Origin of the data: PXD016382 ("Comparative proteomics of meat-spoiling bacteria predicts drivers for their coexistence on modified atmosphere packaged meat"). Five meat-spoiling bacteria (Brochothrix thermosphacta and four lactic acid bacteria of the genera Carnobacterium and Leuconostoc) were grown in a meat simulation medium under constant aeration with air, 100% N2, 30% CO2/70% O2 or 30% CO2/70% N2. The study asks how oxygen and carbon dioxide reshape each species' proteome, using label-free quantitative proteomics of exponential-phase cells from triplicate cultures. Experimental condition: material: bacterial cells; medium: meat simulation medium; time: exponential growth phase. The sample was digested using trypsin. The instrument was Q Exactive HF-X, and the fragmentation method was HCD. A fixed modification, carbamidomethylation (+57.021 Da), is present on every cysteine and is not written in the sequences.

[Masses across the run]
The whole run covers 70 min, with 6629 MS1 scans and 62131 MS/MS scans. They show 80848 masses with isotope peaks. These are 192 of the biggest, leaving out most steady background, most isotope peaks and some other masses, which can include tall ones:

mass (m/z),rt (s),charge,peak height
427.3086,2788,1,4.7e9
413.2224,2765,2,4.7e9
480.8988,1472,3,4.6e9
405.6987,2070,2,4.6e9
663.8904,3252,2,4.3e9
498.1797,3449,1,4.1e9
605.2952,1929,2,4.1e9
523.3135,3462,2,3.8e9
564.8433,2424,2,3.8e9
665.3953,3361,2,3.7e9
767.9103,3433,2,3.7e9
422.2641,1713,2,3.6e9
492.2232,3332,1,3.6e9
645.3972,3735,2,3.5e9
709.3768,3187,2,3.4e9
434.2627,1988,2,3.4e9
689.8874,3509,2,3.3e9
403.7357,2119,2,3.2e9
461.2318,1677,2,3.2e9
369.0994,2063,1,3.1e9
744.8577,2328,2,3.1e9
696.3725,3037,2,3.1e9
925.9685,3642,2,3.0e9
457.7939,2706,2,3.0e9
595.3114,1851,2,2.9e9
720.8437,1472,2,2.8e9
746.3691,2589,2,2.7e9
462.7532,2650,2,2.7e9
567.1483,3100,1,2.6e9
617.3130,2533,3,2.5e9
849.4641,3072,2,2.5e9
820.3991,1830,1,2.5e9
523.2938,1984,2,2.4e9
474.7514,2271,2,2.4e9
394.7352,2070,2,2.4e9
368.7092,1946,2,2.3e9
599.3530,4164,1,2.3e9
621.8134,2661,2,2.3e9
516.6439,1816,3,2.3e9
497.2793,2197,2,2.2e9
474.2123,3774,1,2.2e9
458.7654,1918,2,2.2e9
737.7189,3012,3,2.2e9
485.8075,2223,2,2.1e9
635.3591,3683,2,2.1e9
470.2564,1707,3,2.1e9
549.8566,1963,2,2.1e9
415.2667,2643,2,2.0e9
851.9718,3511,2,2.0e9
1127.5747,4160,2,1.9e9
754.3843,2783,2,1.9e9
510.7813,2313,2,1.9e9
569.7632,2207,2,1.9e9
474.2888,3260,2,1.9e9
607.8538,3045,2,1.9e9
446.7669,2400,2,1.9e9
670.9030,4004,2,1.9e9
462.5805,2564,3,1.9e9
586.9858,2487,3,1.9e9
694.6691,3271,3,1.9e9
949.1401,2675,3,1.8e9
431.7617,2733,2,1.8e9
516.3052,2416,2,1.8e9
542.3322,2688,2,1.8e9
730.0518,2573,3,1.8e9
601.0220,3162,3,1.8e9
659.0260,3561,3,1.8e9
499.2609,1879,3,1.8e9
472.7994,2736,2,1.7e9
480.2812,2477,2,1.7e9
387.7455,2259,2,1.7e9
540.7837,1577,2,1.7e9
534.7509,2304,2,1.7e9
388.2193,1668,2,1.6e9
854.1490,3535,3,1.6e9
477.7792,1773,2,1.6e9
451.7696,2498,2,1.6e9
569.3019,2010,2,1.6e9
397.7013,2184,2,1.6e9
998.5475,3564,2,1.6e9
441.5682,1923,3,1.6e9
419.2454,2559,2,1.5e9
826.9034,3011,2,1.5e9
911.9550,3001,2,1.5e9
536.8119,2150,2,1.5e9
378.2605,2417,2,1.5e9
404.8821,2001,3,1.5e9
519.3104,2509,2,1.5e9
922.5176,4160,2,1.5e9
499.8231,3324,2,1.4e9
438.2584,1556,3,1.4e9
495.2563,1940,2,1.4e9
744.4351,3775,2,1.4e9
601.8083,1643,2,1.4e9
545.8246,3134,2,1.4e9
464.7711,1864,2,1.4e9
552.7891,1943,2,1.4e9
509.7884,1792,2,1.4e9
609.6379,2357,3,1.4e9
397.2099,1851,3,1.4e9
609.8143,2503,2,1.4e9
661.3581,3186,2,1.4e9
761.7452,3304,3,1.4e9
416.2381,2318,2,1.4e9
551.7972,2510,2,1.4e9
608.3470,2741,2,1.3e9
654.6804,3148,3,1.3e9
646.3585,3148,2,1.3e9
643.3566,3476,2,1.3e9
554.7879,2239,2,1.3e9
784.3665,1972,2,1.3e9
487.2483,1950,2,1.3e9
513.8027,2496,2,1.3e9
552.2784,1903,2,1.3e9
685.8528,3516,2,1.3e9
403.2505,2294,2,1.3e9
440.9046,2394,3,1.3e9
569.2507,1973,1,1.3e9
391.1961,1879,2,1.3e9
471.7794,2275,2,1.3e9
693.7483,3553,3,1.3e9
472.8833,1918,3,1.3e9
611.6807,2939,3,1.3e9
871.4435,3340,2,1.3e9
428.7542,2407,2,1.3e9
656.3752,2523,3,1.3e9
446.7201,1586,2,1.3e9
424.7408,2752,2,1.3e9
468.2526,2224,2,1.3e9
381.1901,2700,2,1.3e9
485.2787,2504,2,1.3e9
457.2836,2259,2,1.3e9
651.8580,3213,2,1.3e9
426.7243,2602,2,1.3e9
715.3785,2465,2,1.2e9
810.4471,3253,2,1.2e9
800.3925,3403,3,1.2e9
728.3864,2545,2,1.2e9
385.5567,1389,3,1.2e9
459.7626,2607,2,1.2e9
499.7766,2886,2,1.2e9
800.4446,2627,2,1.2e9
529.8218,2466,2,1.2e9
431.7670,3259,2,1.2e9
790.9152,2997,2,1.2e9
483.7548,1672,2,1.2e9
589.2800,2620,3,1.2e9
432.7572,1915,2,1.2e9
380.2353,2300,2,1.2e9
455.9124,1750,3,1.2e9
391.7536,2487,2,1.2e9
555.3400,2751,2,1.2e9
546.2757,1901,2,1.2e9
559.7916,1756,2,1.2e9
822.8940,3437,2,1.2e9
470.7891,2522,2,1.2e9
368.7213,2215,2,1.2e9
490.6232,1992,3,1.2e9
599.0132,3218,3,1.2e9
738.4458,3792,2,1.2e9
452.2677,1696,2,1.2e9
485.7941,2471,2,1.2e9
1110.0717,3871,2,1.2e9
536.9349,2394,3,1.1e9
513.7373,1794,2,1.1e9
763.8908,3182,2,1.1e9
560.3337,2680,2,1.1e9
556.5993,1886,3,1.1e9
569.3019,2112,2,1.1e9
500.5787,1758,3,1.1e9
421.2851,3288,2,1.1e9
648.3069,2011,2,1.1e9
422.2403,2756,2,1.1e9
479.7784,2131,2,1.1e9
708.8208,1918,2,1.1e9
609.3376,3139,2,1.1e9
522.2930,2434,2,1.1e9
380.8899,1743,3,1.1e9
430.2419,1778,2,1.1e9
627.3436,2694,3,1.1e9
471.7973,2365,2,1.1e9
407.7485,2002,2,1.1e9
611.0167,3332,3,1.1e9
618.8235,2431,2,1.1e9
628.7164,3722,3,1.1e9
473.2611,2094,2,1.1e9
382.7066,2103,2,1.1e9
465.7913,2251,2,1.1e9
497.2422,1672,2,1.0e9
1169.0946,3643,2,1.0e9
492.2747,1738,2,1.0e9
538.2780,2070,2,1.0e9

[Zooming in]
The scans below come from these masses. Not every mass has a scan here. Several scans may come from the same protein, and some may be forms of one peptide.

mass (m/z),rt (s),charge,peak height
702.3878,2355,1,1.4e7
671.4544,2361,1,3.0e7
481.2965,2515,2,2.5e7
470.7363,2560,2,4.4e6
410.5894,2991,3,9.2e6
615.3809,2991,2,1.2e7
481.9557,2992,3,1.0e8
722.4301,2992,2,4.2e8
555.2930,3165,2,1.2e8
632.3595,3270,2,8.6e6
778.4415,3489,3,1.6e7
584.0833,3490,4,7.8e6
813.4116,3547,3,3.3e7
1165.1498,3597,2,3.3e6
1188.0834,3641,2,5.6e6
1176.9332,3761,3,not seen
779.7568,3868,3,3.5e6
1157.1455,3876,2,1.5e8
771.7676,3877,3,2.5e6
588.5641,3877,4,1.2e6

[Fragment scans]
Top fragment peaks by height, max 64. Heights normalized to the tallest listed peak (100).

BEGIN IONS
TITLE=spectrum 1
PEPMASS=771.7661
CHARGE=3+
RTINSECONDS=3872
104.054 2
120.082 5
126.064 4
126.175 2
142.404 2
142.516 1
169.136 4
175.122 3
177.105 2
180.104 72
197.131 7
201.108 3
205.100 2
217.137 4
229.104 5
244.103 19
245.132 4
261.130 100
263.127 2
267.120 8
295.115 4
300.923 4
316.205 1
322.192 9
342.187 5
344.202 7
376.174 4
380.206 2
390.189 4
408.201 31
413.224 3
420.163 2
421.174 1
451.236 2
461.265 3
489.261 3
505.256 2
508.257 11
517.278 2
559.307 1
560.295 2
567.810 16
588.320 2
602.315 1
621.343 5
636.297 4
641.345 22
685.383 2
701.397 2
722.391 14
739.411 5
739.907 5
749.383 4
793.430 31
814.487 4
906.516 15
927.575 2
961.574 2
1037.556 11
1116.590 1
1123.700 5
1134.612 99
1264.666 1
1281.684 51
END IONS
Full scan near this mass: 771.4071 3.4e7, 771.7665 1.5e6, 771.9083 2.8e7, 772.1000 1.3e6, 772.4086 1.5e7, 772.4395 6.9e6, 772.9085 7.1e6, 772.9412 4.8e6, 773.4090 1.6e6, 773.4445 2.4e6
Labelled peaks: y9+ (961.574), y12+ +GMD (1264.666), imm(M) (104.054)
Candidate peptides:
1) AVAAGIPGVVVDGMDPLAVYAVTK 60%

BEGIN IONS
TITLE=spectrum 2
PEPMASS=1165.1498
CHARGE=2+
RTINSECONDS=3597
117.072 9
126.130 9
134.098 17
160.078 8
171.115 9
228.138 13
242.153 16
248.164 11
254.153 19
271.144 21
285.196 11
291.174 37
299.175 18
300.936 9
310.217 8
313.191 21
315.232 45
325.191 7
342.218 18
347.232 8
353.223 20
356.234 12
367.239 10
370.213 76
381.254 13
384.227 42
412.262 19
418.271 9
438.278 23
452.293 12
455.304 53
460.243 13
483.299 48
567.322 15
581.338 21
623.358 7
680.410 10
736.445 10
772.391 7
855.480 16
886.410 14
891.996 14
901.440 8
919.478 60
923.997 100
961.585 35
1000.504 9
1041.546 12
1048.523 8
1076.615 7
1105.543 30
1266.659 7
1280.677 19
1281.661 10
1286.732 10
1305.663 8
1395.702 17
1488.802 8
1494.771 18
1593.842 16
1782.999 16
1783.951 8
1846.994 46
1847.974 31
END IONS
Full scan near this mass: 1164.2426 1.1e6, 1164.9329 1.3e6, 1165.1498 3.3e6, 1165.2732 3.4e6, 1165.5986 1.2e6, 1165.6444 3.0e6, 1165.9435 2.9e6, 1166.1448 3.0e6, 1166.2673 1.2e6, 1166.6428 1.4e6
Labelled peaks: y2+ +TK (248.164), y3+ +V (347.232), y4+ +A (418.271), y5+ +Y (581.338), y6+ +V (680.410), y9+ +PLA (961.585), y10+ +D (1076.615), y12+ +GM[+15.9949] (1280.677), y13+ +D (1395.702), y14+ +V (1494.771), y15+ +V (1593.842), y18+ +PGV (1846.994), y18++ (923.997), b2+ +AV (171.115), b3+ +A (242.153), b4+ +A (313.191), b5+ +G (370.213), b6+ +I (483.299), b9+ +PGV (736.445), y18-CH4SO+ (1782.999), y18-CH4SO++ (891.996), a4+ (285.196), a5+ (342.218), a6+ (455.304), internal PGV (254.153), internal VAAG (299.175), internal GIPG (325.191), internal PGVV (353.223), internal IPGV (367.239), internal PLAV (381.254), internal PGVVV (452.293), internal PGVVVD (567.322)
Candidate peptides:
1) AVAAGIPGVVVDGM[+15.9949]DPLAVYAVTK 99%

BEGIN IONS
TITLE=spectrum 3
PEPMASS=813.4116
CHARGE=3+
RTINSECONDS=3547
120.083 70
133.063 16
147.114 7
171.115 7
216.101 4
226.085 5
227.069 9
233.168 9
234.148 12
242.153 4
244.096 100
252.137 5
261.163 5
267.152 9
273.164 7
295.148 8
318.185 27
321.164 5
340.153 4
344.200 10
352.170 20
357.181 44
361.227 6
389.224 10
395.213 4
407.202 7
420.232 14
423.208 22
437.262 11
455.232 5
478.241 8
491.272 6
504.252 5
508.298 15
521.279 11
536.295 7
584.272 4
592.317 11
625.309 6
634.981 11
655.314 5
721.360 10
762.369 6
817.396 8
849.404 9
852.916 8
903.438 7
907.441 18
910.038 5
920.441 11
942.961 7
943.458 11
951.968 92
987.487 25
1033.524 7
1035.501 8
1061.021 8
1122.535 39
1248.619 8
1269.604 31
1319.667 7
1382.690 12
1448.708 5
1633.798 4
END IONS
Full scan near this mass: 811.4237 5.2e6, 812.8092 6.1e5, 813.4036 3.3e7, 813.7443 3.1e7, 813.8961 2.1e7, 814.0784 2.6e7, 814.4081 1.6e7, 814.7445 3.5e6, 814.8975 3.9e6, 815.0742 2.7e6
Labelled peaks: y1+ +K (147.114), y3+ +ME (407.202), y4+ +A (478.241), y5+ +F (625.309), y6+ +H (762.369), y7+ +S (849.404), y8+ +A (920.441), y9+ +L (1033.524), y11+ +SQ (1248.619), y12+ +A (1319.667), y13+ +E (1448.708), y15+ +GQ (1633.798), y15++ (817.396), y16++ +A (852.916), y17++ +T (903.438), y18++ +P (951.968), y19++ +A (987.487), y20++ +F (1061.021), b2+ +LG (171.115), b3+ +F (318.185), b5+ +FA (536.295), y18-H2O++ (942.961), y18-NH3++ (943.458), a5+ (508.298), internal SQ (216.101), internal QL (242.153), internal FF-CO (267.152), internal FF (295.148), internal GFF (352.170), internal GFFA (423.208), internal PTAGQ (455.232), internal PTAGQE (584.272), imm(F) (120.083)
Candidate peptides:
1) LGFFAPTAGQEASQLASHFAMEK 99%
Probable second peptide in the scan: DQLFSQWEATWSK, 2+, precursor 813.39. Ions: y2+ (234.148), b2+ (244.096), b3+ (357.181), y3+ (420.232), b4+ (504.252), y4+ (521.279), y5+ (592.317), y6+ (721.360), y7+ (907.441), y8+ (1035.501), y9+ (1122.535), y10+ (1269.604), y11+ (1382.690)

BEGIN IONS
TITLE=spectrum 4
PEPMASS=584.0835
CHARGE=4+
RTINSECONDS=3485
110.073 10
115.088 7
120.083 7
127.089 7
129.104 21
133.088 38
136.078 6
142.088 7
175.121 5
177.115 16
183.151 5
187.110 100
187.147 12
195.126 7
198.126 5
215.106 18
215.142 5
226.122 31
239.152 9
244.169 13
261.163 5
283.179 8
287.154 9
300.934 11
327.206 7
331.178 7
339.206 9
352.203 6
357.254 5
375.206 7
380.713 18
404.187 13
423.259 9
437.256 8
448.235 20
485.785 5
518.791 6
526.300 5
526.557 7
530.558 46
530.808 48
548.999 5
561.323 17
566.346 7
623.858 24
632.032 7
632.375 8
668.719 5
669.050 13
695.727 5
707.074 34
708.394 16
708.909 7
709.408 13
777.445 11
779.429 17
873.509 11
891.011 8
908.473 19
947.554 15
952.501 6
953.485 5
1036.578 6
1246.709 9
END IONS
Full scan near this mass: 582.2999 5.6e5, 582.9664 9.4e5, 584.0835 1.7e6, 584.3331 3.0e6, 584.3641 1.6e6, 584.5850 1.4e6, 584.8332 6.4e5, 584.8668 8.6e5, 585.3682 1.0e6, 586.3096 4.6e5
Labelled peaks: y1+ +R (175.121), y3+ +WS (448.235), y4+ +L (561.323), y5+ +F (708.394), y6+ +A (779.429), y7+ +E (908.473), y8+ +K (1036.578), y8++ (518.791), y10+ +PL (1246.709), y10++ (623.858), y12++ +GL (708.909), y13++ +H (777.445), y15++ +VQ (891.011), y16++ +L (947.554), y16+++ (632.032), y18+++ +PQ (707.074), y18++++ (530.558), b2+ +DV (215.106), a2+ (187.110), internal PQ-CO (198.126), internal PQ (226.122), internal FL (261.163), internal PQL (339.206), imm(H) (110.073), imm(F) (120.083), y18++++ 13C (530.808), y12++ 13C (709.408)
Candidate peptides:
1) DVPQLVQHGLPLKEAFLWSR 99%

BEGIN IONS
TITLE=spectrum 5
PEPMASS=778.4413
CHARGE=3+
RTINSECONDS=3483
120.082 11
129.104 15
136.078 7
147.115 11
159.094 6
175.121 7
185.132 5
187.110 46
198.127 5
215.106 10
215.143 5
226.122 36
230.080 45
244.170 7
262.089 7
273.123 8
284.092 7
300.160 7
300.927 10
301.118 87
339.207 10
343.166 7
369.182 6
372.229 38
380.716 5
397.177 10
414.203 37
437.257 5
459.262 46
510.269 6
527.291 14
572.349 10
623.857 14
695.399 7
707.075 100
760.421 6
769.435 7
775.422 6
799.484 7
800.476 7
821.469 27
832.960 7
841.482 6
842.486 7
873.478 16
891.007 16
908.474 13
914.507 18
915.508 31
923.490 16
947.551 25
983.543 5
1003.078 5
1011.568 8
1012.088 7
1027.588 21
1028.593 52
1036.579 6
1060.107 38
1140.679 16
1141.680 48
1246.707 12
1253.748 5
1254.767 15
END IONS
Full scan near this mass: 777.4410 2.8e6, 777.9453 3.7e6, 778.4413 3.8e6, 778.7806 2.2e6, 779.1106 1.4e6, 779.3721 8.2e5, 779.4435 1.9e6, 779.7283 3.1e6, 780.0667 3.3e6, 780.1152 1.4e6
Same neutral mass as scan 4, at another charge and at about the same time. The peaks in common include that scan's b2+, y1+, y7+, y10+, y10++, y15++, y16++ and y18+++.
Labelled peaks: y1+ +R (175.121), y7+ (908.474), y10+ +PLK (1246.707), y10++ (623.857), y15++ (891.007), y16++ +L (947.551), y18++ +PQ (1060.107), y18+++ (707.075), b2+ +DV (215.106), b18++ (1036.579), y14-NH3++ (832.960), b14-NH3++ (769.435), a2+ (187.110), internal PQL (339.207), imm(F) (120.082), imm(W) (159.094)
Candidate peptides:
1) DVPQLVQHGLPLKEAFLWSR 90%

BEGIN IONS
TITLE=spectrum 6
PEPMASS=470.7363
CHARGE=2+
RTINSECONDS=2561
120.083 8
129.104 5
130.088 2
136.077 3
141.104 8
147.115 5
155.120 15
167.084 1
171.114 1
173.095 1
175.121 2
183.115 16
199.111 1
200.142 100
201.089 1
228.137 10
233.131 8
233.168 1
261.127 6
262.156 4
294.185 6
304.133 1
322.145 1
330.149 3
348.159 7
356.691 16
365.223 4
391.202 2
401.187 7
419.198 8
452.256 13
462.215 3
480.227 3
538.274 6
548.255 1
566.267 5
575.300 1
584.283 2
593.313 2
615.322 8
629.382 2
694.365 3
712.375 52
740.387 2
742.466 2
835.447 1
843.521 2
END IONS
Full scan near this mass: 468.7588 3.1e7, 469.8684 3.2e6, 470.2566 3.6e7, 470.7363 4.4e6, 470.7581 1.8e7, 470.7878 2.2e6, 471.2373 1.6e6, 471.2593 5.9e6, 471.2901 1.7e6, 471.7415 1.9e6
Labelled peaks: y1+ +R (175.121), y2+ +S (262.156), y3+ +W[+31.9898] (480.227), y4+ +L (593.313), y5+ +F (740.387), b2+ +EA (201.089), b3+ +F (348.159), y3-H2O+ (462.215), y4-H2O+ (575.300), b3-H2O+ (330.149), a2+ (173.095), imm(F) (120.083)
Candidate peptides:
1) EAFLW[+31.9898]SR 40%

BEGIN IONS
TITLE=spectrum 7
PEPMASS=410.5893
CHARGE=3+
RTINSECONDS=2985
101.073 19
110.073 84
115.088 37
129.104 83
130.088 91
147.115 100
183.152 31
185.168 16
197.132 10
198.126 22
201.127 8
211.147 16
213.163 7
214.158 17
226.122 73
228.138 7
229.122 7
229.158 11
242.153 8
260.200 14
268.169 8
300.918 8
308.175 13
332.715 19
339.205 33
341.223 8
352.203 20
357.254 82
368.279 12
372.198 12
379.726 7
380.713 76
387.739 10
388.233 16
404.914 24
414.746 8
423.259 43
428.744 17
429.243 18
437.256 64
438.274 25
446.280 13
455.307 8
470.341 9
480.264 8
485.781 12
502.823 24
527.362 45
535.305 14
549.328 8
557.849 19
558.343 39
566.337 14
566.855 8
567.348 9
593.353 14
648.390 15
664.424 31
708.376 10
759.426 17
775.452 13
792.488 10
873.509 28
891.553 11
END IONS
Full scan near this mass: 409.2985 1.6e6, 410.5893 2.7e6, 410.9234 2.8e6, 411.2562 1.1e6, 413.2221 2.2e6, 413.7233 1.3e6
Labelled peaks: y1+ +K (147.115), y2+ +L (260.200), y3+ +P (357.254), y4+ +L (470.341), y5+ +G (527.362), y6+ +H (664.424), y6++ (332.715), y7+ +Q (792.488), y8+ +V (891.553), y8++ (446.280), y9++ +L (502.823), y10++ +Q (566.855), b2+ +PQ (226.122), b3+ +L (339.205), b4+ +V (438.274), b5+ +Q (566.337), b6++ +H (352.203), b7++ +G (380.713), b8+ +L (873.509), b8++ (437.256), b9++ +P (485.781), y1-H2O+ (129.104), y1-NH3+ (130.088), y7-NH3+ (775.452), y7-NH3++ (388.233), y10-NH3++ (558.343), b7-NH3++ (372.198), b8-NH3++ (428.744), a2+ (198.126), prec-NH3+++ (404.914), internal LP-CO (183.152), internal LV-CO (185.168), internal LP (211.147), internal LV (213.163), internal QL-CO (214.158), internal VQ (228.138), internal QL (242.153), internal GLP (268.169), internal HGL (308.175), internal QLV (341.223), imm(Q) (101.073), imm(H) (110.073), b8-NH3++ 13C (429.243)
Candidate peptides:
1) PQLVQHGLPLK 99%

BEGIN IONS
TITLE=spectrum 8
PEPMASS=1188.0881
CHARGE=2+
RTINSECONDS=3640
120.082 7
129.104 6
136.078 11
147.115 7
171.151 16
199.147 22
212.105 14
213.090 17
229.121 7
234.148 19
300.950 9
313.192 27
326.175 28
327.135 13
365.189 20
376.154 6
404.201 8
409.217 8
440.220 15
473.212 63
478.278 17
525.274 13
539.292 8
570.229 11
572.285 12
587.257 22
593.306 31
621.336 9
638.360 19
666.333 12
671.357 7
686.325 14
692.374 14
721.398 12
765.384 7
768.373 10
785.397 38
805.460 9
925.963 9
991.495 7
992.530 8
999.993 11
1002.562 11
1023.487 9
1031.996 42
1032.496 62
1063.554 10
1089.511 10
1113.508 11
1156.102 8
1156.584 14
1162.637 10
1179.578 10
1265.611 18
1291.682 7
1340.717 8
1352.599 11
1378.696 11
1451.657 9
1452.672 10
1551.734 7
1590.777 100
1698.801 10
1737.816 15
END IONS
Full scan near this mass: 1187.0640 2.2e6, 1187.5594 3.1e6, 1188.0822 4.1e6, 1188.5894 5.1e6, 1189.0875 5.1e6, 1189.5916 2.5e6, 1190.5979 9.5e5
Labelled peaks: y1+ +K (147.115), y2+ +S (234.148), y3+ +M (365.189), y4+ +L (478.278), y5+ +D (593.306), y6+ +V (692.374), y7+ +L (805.460), y9+ +EE (1063.554), y11+ +SD (1265.611), y12+ +L (1378.696), y14+ +PD (1590.777), y15+ +M[+15.9949] (1737.816), y16++ +L (925.963), y18++ +PD (1031.996), b2+ +VV (199.147), b3+ +N (313.192), b5+ +PD (525.274), b6+ +L (638.360), b7+ +M[+15.9949] (785.397), y1-H2O+ (129.104), y18-CH4SO++ (999.993), y18-NH3++ (1023.487), b6-NH3+ (621.336), b7-CH4SO+ (721.398), b7-NH3+ (768.373), a2+ (171.151), prec-NH3++ (1179.578), internal NP (212.105), internal PD (213.090), internal DL (229.121), internal PDL (326.175), internal NPD (327.135), internal NPDL (440.220), internal PDLM[+15.9949] (473.212), y18++ 13C (1032.496)
Candidate peptides:
1) VVNPDLM[+15.9949]PDLSDEELVDLMSK 99%

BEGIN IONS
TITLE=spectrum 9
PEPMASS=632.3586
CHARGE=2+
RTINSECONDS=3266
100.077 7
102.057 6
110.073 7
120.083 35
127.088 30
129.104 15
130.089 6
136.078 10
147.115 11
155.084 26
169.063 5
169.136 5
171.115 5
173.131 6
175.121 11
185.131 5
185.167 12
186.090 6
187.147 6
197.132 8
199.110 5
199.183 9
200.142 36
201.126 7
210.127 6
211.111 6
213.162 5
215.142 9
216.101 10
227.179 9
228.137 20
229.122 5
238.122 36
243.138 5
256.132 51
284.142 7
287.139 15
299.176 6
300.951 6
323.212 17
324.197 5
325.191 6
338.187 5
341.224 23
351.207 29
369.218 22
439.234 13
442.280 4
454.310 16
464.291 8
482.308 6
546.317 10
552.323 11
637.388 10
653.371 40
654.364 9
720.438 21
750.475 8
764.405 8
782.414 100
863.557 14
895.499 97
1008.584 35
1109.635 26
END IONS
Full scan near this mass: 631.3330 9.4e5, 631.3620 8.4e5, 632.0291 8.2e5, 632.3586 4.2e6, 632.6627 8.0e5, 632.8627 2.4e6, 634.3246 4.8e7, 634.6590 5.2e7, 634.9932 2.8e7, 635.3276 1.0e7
Labelled peaks: y1+ +R (175.121), y2+ +Y (338.187), y3+ +T (439.234), y4+ +L (552.323), y5+ +T (653.371), y6+ +E (782.414), y7+ +I (895.499), y8+ +L (1008.584), y9+ +T (1109.635), b2+ +GP (155.084), b3+ +T (256.132), b4+ +L (369.218), b5+ +I (482.308), y6-H2O+ (764.405), y9-H2O++ (546.317), b3-H2O+ (238.122), b4-H2O+ (351.207), b5-H2O+ (464.291), a2+ (127.088), a3+ (228.137), a4+ (341.224), a5+ (454.310), internal PT-CO (171.115), internal TL-CO (187.147), internal TL-H2O (197.132), internal PT (199.110), internal LI-CO (199.183), internal TL (215.142), internal LI (227.179), internal IE (243.138), imm(E) (102.057), imm(Y) (136.078)
Candidate peptides:
1) GPTLIETLTYR 99%

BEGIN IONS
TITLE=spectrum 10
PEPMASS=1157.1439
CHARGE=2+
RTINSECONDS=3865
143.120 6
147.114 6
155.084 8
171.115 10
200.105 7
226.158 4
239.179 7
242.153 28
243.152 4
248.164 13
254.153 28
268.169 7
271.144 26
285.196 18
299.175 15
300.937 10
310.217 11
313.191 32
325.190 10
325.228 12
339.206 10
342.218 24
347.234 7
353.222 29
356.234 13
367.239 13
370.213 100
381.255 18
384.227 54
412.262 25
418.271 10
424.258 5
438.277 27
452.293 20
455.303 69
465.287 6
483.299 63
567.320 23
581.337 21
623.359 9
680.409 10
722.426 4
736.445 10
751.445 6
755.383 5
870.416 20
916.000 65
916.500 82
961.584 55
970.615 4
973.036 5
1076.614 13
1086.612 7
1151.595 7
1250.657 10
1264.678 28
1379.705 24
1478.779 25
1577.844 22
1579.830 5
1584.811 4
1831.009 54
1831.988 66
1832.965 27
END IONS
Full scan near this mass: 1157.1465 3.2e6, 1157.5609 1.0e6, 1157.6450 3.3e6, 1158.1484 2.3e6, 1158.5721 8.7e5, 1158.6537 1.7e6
Compared with scan 2, the neutral mass is about 16.01 Da lighter. The peaks in common include scan 2's b9+, y2+, y3+, y4+, y5+, y6+, y9+ and y10+. Shifted by that mass, divided by the ion's charge: scan 2's y12+ to 1264.678, y13+ to 1379.705, y14+ to 1478.779, y15+ to 1577.844, y18++ to 916.000.
Labelled peaks: y1+ +K (147.114), y2+ +T (248.164), y3+ +V (347.234), y4+ +A (418.271), y5+ +Y (581.337), y6+ +V (680.409), y7+ +A (751.445), y9+ +PL (961.584), y10+ +D (1076.614), y12+ +GM (1264.678), y13+ +D (1379.705), y14+ +V (1478.779), y15+ +V (1577.844), y18++ +PGV (916.000), b2+ +AV (171.115), b3+ +A (242.153), b4+ +A (313.191), b5+ +G (370.213), b6+ +I (483.299), b9+ +PGV (736.445), b6-H2O+ (465.287), a2+ (143.120), a4+ (285.196), a5+ (342.218), a6+ (455.303), internal PG (155.084), internal AAG (200.105), internal PGV (254.153), internal GIP (268.169), internal VAAG (299.175), internal GIPG (325.190), internal AGIP (339.206), internal PGVV (353.222), internal IPGV (367.239), internal PLAV (381.255), internal PGVVV (452.293), internal PGVVVD (567.320), y18++ 13C (916.500)
Candidate peptides:
1) AVAAGIPGVVVDGMDPLAVYAVTK 99%

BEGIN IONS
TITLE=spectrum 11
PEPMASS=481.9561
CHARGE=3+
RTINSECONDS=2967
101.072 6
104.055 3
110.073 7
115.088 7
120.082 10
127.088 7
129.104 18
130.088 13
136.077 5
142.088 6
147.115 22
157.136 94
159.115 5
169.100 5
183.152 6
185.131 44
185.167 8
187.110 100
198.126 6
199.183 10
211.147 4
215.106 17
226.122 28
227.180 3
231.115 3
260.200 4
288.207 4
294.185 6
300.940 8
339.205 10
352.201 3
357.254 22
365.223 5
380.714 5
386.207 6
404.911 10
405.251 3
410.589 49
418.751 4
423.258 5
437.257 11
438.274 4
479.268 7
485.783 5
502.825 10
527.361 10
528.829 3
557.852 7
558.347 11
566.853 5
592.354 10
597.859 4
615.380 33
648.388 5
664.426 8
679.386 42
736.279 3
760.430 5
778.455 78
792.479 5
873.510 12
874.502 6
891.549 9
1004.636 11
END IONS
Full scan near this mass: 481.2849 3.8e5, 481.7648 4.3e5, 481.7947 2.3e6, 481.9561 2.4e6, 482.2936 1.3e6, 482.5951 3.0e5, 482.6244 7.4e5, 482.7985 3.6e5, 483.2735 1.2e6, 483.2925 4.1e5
Against scan 7, this peptide measures about 214.10 Da heavier. The two peak together, so the shorter may have broken off the longer in the ion source. The peaks in common include scan 7's y2+, y3+, y5+, y6+, y7+, y8+, y9++ and y10++.
Labelled peaks: y1+ +K (147.115), y2+ +L (260.200), y3+ +P (357.254), y5+ +GL (527.361), y6+ +H (664.426), y7+ +Q (792.479), y8+ +V (891.549), y9+ +L (1004.636), y9++ (502.825), y10++ +Q (566.853), y11++ +P (615.380), y11+++ (410.589), b2+ +DV (215.106), y1-H2O+ (129.104), y1-NH3+ (130.088), a2+ (187.110), internal PQL (339.205), internal VPQL (438.274), imm(Q) (101.072), imm(H) (110.073)
Candidate peptides:
1) DVPQLVQHGLPLK 99%
Probable second peptide in the scan: AIVSINAFK, 2+, precursor 481.79. Ions: b2+ (185.131), y2+ (294.185), y3+ (365.223), y4+ (479.268), y5+ (592.354), y6+ (679.386), y7+ (778.455)

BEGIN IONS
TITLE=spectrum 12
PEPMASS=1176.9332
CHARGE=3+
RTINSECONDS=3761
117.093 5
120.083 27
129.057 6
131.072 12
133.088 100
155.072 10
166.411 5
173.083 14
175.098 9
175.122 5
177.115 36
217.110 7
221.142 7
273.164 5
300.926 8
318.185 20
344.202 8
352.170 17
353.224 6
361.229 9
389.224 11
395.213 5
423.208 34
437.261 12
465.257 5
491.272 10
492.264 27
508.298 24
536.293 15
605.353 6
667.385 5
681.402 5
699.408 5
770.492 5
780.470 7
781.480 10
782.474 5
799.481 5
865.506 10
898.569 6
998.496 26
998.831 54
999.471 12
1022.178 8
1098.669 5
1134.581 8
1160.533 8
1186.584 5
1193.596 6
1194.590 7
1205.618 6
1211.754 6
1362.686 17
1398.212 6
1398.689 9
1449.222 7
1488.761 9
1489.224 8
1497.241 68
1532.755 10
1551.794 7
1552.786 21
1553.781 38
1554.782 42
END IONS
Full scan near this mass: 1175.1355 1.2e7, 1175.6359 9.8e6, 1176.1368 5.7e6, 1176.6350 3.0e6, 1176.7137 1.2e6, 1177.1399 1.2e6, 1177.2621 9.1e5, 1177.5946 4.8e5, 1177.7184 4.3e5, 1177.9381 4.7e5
Relative to scan 3, this peptide measures about 1090.56 Da heavier. Recurring here: scan 3's b3+ and b5+. Shifted by that mass, divided by the ion's charge: that scan's y15++ to 1362.686 (y24++ here), y16++ to 1398.212 (y25++ here), y18++ to 1497.241 (y27++ here), y19++ to 1532.755 (y28++ here).
Labelled peaks: y1+ +R (175.122), y3+ +GY (395.213), y4+ +P (492.264), y5+ +L (605.353), y7+ +FL (865.506), y21++ (1205.618), y24++ +GQE (1362.686), y25++ +A (1398.212), y27++ +PT (1497.241), y28++ +A (1532.755), b3+ +LGF (318.185), b4+ +F (465.257), b5+ +A (536.293), y13-NH3+ (1551.794), a4+ (437.261), a5+ (508.298), internal GFF (352.170), internal GFFA (423.208), imm(F) (120.083)
Candidate peptides:
1) LGFFAPTAGQEASQLASHFAMEKEDFLLPGYR 60%

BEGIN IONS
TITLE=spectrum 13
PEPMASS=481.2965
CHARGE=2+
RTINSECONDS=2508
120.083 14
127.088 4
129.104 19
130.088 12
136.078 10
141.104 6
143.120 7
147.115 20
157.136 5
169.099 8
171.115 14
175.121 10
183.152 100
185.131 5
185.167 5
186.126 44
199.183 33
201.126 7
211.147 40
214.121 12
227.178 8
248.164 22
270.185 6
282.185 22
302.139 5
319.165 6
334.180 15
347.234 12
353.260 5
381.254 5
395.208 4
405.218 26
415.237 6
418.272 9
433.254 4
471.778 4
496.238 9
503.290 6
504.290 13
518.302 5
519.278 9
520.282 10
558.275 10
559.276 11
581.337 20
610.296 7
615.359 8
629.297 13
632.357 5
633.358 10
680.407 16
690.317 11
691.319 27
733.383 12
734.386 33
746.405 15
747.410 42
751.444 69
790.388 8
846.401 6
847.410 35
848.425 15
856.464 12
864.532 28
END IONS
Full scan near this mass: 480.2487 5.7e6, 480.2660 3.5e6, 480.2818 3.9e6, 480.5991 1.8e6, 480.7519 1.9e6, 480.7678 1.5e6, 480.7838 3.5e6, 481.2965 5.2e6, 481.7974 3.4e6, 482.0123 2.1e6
Compared with scan 10, the neutral mass is about 1351.69 Da lighter. The peaks in common include that scan's y1+, y2+, y3+, y4+, y5+, y6+ and y7+.
Labelled peaks: y1+ +K (147.115), y2+ +T (248.164), y3+ +V (347.234), y4+ +A (418.272), y5+ +Y (581.337), y6+ +V (680.407), y7+ +A (751.444), y8+ +L (864.532), b2+ +PL (211.147), b3+ +A (282.185), b4+ +V (381.254), b6+ +YA (615.359), y1-H2O+ (129.104), y1-NH3+ (130.088), y4-NH3++ (201.126), a2+ (183.152), a4+ (353.260), internal AVY (334.180), internal AVYA (405.218), internal VYAV (433.254), imm(Y) (136.078)
Candidate peptides:
1) PLAVYAVTK 99%

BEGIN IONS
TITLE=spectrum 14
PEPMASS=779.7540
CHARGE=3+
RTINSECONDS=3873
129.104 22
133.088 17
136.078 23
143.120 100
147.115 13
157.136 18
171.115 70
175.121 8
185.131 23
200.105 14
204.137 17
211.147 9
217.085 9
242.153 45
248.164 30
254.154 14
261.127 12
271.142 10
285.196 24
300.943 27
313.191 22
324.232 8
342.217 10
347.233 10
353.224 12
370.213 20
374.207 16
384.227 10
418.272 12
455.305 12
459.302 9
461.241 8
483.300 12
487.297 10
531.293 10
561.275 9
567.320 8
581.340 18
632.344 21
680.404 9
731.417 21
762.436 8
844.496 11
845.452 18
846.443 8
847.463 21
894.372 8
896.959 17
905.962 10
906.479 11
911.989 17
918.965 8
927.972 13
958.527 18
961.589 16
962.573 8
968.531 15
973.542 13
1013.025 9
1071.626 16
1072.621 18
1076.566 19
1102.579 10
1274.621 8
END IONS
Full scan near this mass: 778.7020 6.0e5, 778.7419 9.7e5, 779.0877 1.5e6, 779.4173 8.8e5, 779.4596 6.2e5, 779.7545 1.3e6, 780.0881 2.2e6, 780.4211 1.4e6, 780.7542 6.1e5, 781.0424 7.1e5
Against scan 10, this peptide measures about 23.97 Da heavier. Recurring here: that scan's b6+, y1+, y2+, y3+, y4+, y5+, y6+ and y9+. Shifted by that mass, divided by the ion's charge: that scan's y18++ to 927.972.
Labelled peaks: y1+ +K (147.115), y2+ +T (248.164), y3+ +V (347.233), y4+ +A (418.272), y5+ +Y (581.340), y6+ +V (680.404), y9+ +PLA (961.589), y18++ (927.972), y20++ +GI (1013.025), b2+ +AV (171.115), b3+ +A (242.153), b4+ +A (313.191), b5+ +G (370.213), b6+ +I (483.300), y1-H2O+ (129.104), y18-H2O++ (918.965), a2+ (143.120), a4+ (285.196), a5+ (342.217), a6+ (455.305), internal LA-CO (157.136), internal LA (185.131), internal AAG (200.105), internal IP (211.147), internal PGV (254.154), internal PGVV (353.224), imm(Y) (136.078)
Candidate peptides:
1) AVAAGIPGVVVDGMDPLAVYAVTK with an aluminium ion in place of three protons (+23.958 Da); the site is not settled 90%

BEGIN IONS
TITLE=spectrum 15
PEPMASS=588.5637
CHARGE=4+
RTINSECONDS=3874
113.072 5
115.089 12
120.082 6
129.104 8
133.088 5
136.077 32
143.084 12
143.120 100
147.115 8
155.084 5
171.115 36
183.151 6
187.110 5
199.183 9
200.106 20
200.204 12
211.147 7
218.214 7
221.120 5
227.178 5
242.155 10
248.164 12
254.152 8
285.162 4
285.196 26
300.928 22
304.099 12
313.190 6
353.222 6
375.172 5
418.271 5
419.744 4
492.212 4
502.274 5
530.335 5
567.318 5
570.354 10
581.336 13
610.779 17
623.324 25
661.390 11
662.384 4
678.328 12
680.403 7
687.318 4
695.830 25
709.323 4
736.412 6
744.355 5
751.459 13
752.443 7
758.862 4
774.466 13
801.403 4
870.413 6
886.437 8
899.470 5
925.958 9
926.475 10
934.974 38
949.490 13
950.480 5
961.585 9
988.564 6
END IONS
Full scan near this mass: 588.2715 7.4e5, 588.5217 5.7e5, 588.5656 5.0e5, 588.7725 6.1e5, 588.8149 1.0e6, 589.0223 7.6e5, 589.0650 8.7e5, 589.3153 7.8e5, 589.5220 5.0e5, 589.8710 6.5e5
Against scan 10, this peptide measures about 37.95 Da heavier. Recurring here: that scan's b3+, b4+, y1+, y2+, y4+, y5+, y6+ and y9+. Moved by the same mass, divided by the ion's charge: that scan's y18++ to 934.974.
Labelled peaks: y1+ +K (147.115), y2+ +T (248.164), y4+ +AV (418.271), y5+ +Y (581.336), y6+ +V (680.403), y9+ +PLA (961.585), y13++ (709.323), y14++ +V (758.862), y17++ +GVV (886.437), y18++ +P (934.974), b2+ +AV (171.115), b3+ +A (242.155), b4+ +A (313.190), y1-H2O+ (129.104), y6-H2O+ (662.384), y18-H2O++ (925.958), a2+ (143.120), a4+ (285.196), internal AA-CO (115.089), internal AA (143.084), internal PG (155.084), internal IP-CO (183.151), internal AAG (200.106), internal IP (211.147), internal PGV (254.152), internal DGM (304.099), internal PGVV (353.222), internal PGVVVD (567.318), imm(Y) (136.077)
Candidate peptides:
1) AVAAGIPGVVVDGMDPLAVYAVTK with a calcium ion in place of two protons (+37.947 Da); the site is not settled 90%

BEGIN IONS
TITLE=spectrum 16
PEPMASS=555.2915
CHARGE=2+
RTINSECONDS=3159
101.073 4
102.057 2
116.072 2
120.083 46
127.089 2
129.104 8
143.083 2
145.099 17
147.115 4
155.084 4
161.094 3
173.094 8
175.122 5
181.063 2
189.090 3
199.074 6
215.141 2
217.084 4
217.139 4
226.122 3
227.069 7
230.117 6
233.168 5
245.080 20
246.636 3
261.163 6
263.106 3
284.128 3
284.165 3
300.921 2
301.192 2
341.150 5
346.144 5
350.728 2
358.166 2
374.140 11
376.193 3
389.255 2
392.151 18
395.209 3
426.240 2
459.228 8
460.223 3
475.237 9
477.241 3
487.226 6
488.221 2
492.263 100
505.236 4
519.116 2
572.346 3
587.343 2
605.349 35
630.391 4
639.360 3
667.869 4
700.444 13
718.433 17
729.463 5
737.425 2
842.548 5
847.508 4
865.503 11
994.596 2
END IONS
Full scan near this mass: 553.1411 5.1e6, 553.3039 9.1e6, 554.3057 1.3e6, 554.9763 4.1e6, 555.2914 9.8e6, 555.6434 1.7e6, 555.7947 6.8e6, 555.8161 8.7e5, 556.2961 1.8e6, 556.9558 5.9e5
Labelled peaks: y1+ +R (175.122), y3+ +GY (395.209), y4+ +P (492.263), y4++ (246.636), y5+ +L (605.349), y6+ +L (718.433), y7+ +F (865.503), b2+ +ED (245.080), b3+ +F (392.151), b4+ +L (505.236), y4-NH3+ (475.237), b2-H2O+ (227.069), b3-H2O+ (374.140), b4-H2O+ (487.226), a1+ (102.057), a2+ (217.084), a4+ (477.241), internal PG-CO (127.089), internal PG (155.084), internal FL-CO (233.168), internal FL (261.163), internal DF (263.106), internal DFL (376.193), imm(F) (120.083)
Candidate peptides:
1) EDFLLPGYR 95%

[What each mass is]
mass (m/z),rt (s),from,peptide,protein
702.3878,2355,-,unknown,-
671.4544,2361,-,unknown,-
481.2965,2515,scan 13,PLAVYAVTK,pdhA
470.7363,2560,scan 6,EAFLW[+31.9898]SR (only a guess),"pdhA, if the peptide is right"
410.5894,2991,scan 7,PQLVQHGLPLK,pdhA
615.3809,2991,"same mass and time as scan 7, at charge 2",PQLVQHGLPLK,pdhA
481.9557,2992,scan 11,DVPQLVQHGLPLK,pdhA
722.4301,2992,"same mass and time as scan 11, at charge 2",DVPQLVQHGLPLK,pdhA
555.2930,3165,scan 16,EDFLLPGYR,pdhA
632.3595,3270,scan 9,GPTLIETLTYR,pdhA
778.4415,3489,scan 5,DVPQLVQHGLPLKEAFLWSR,pdhA
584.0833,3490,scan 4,DVPQLVQHGLPLKEAFLWSR,pdhA
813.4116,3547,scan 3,LGFFAPTAGQEASQLASHFAMEK,pdhA
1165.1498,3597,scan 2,AVAAGIPGVVVDGM[+15.9949]DPLAVYAVTK,pdhA
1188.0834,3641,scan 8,VVNPDLM[+15.9949]PDLSDEELVDLMSK,pdhA
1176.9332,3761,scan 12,LGFFAPTAGQEASQLASHFAMEKEDFLLPGYR (uncertain),"pdhA, if the peptide is right"
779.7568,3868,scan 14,AVAAGIPGVVVDGMDPLAVYAVTK with an aluminium ion in place of three protons (+23.958 Da) (unlocalised),pdhA
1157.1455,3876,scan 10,AVAAGIPGVVVDGMDPLAVYAVTK,pdhA
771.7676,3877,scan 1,AVAAGIPGVVVDGMDPLAVYAVTK (uncertain),"pdhA, if the peptide is right"
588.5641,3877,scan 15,"AVAAGIPGVVVDGMDPLAVYAVTK, carrying a calcium ion in place of two protons (+37.947 Da) at an undetermined site",pdhA

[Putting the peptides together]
- Scans 2, 3, 4, 5, 7, 8, 9, 10, 11, 13, 14, 15 and 16: 9 peptides of Pyruvate dehydrogenase E1 component subunit alpha (pdhA, A0AAW9K911). These scans cover residues 34-54, 74-125, 225-248 and 259-269 of its 370 residues. Scans 1, 6 and 12 may belong here too.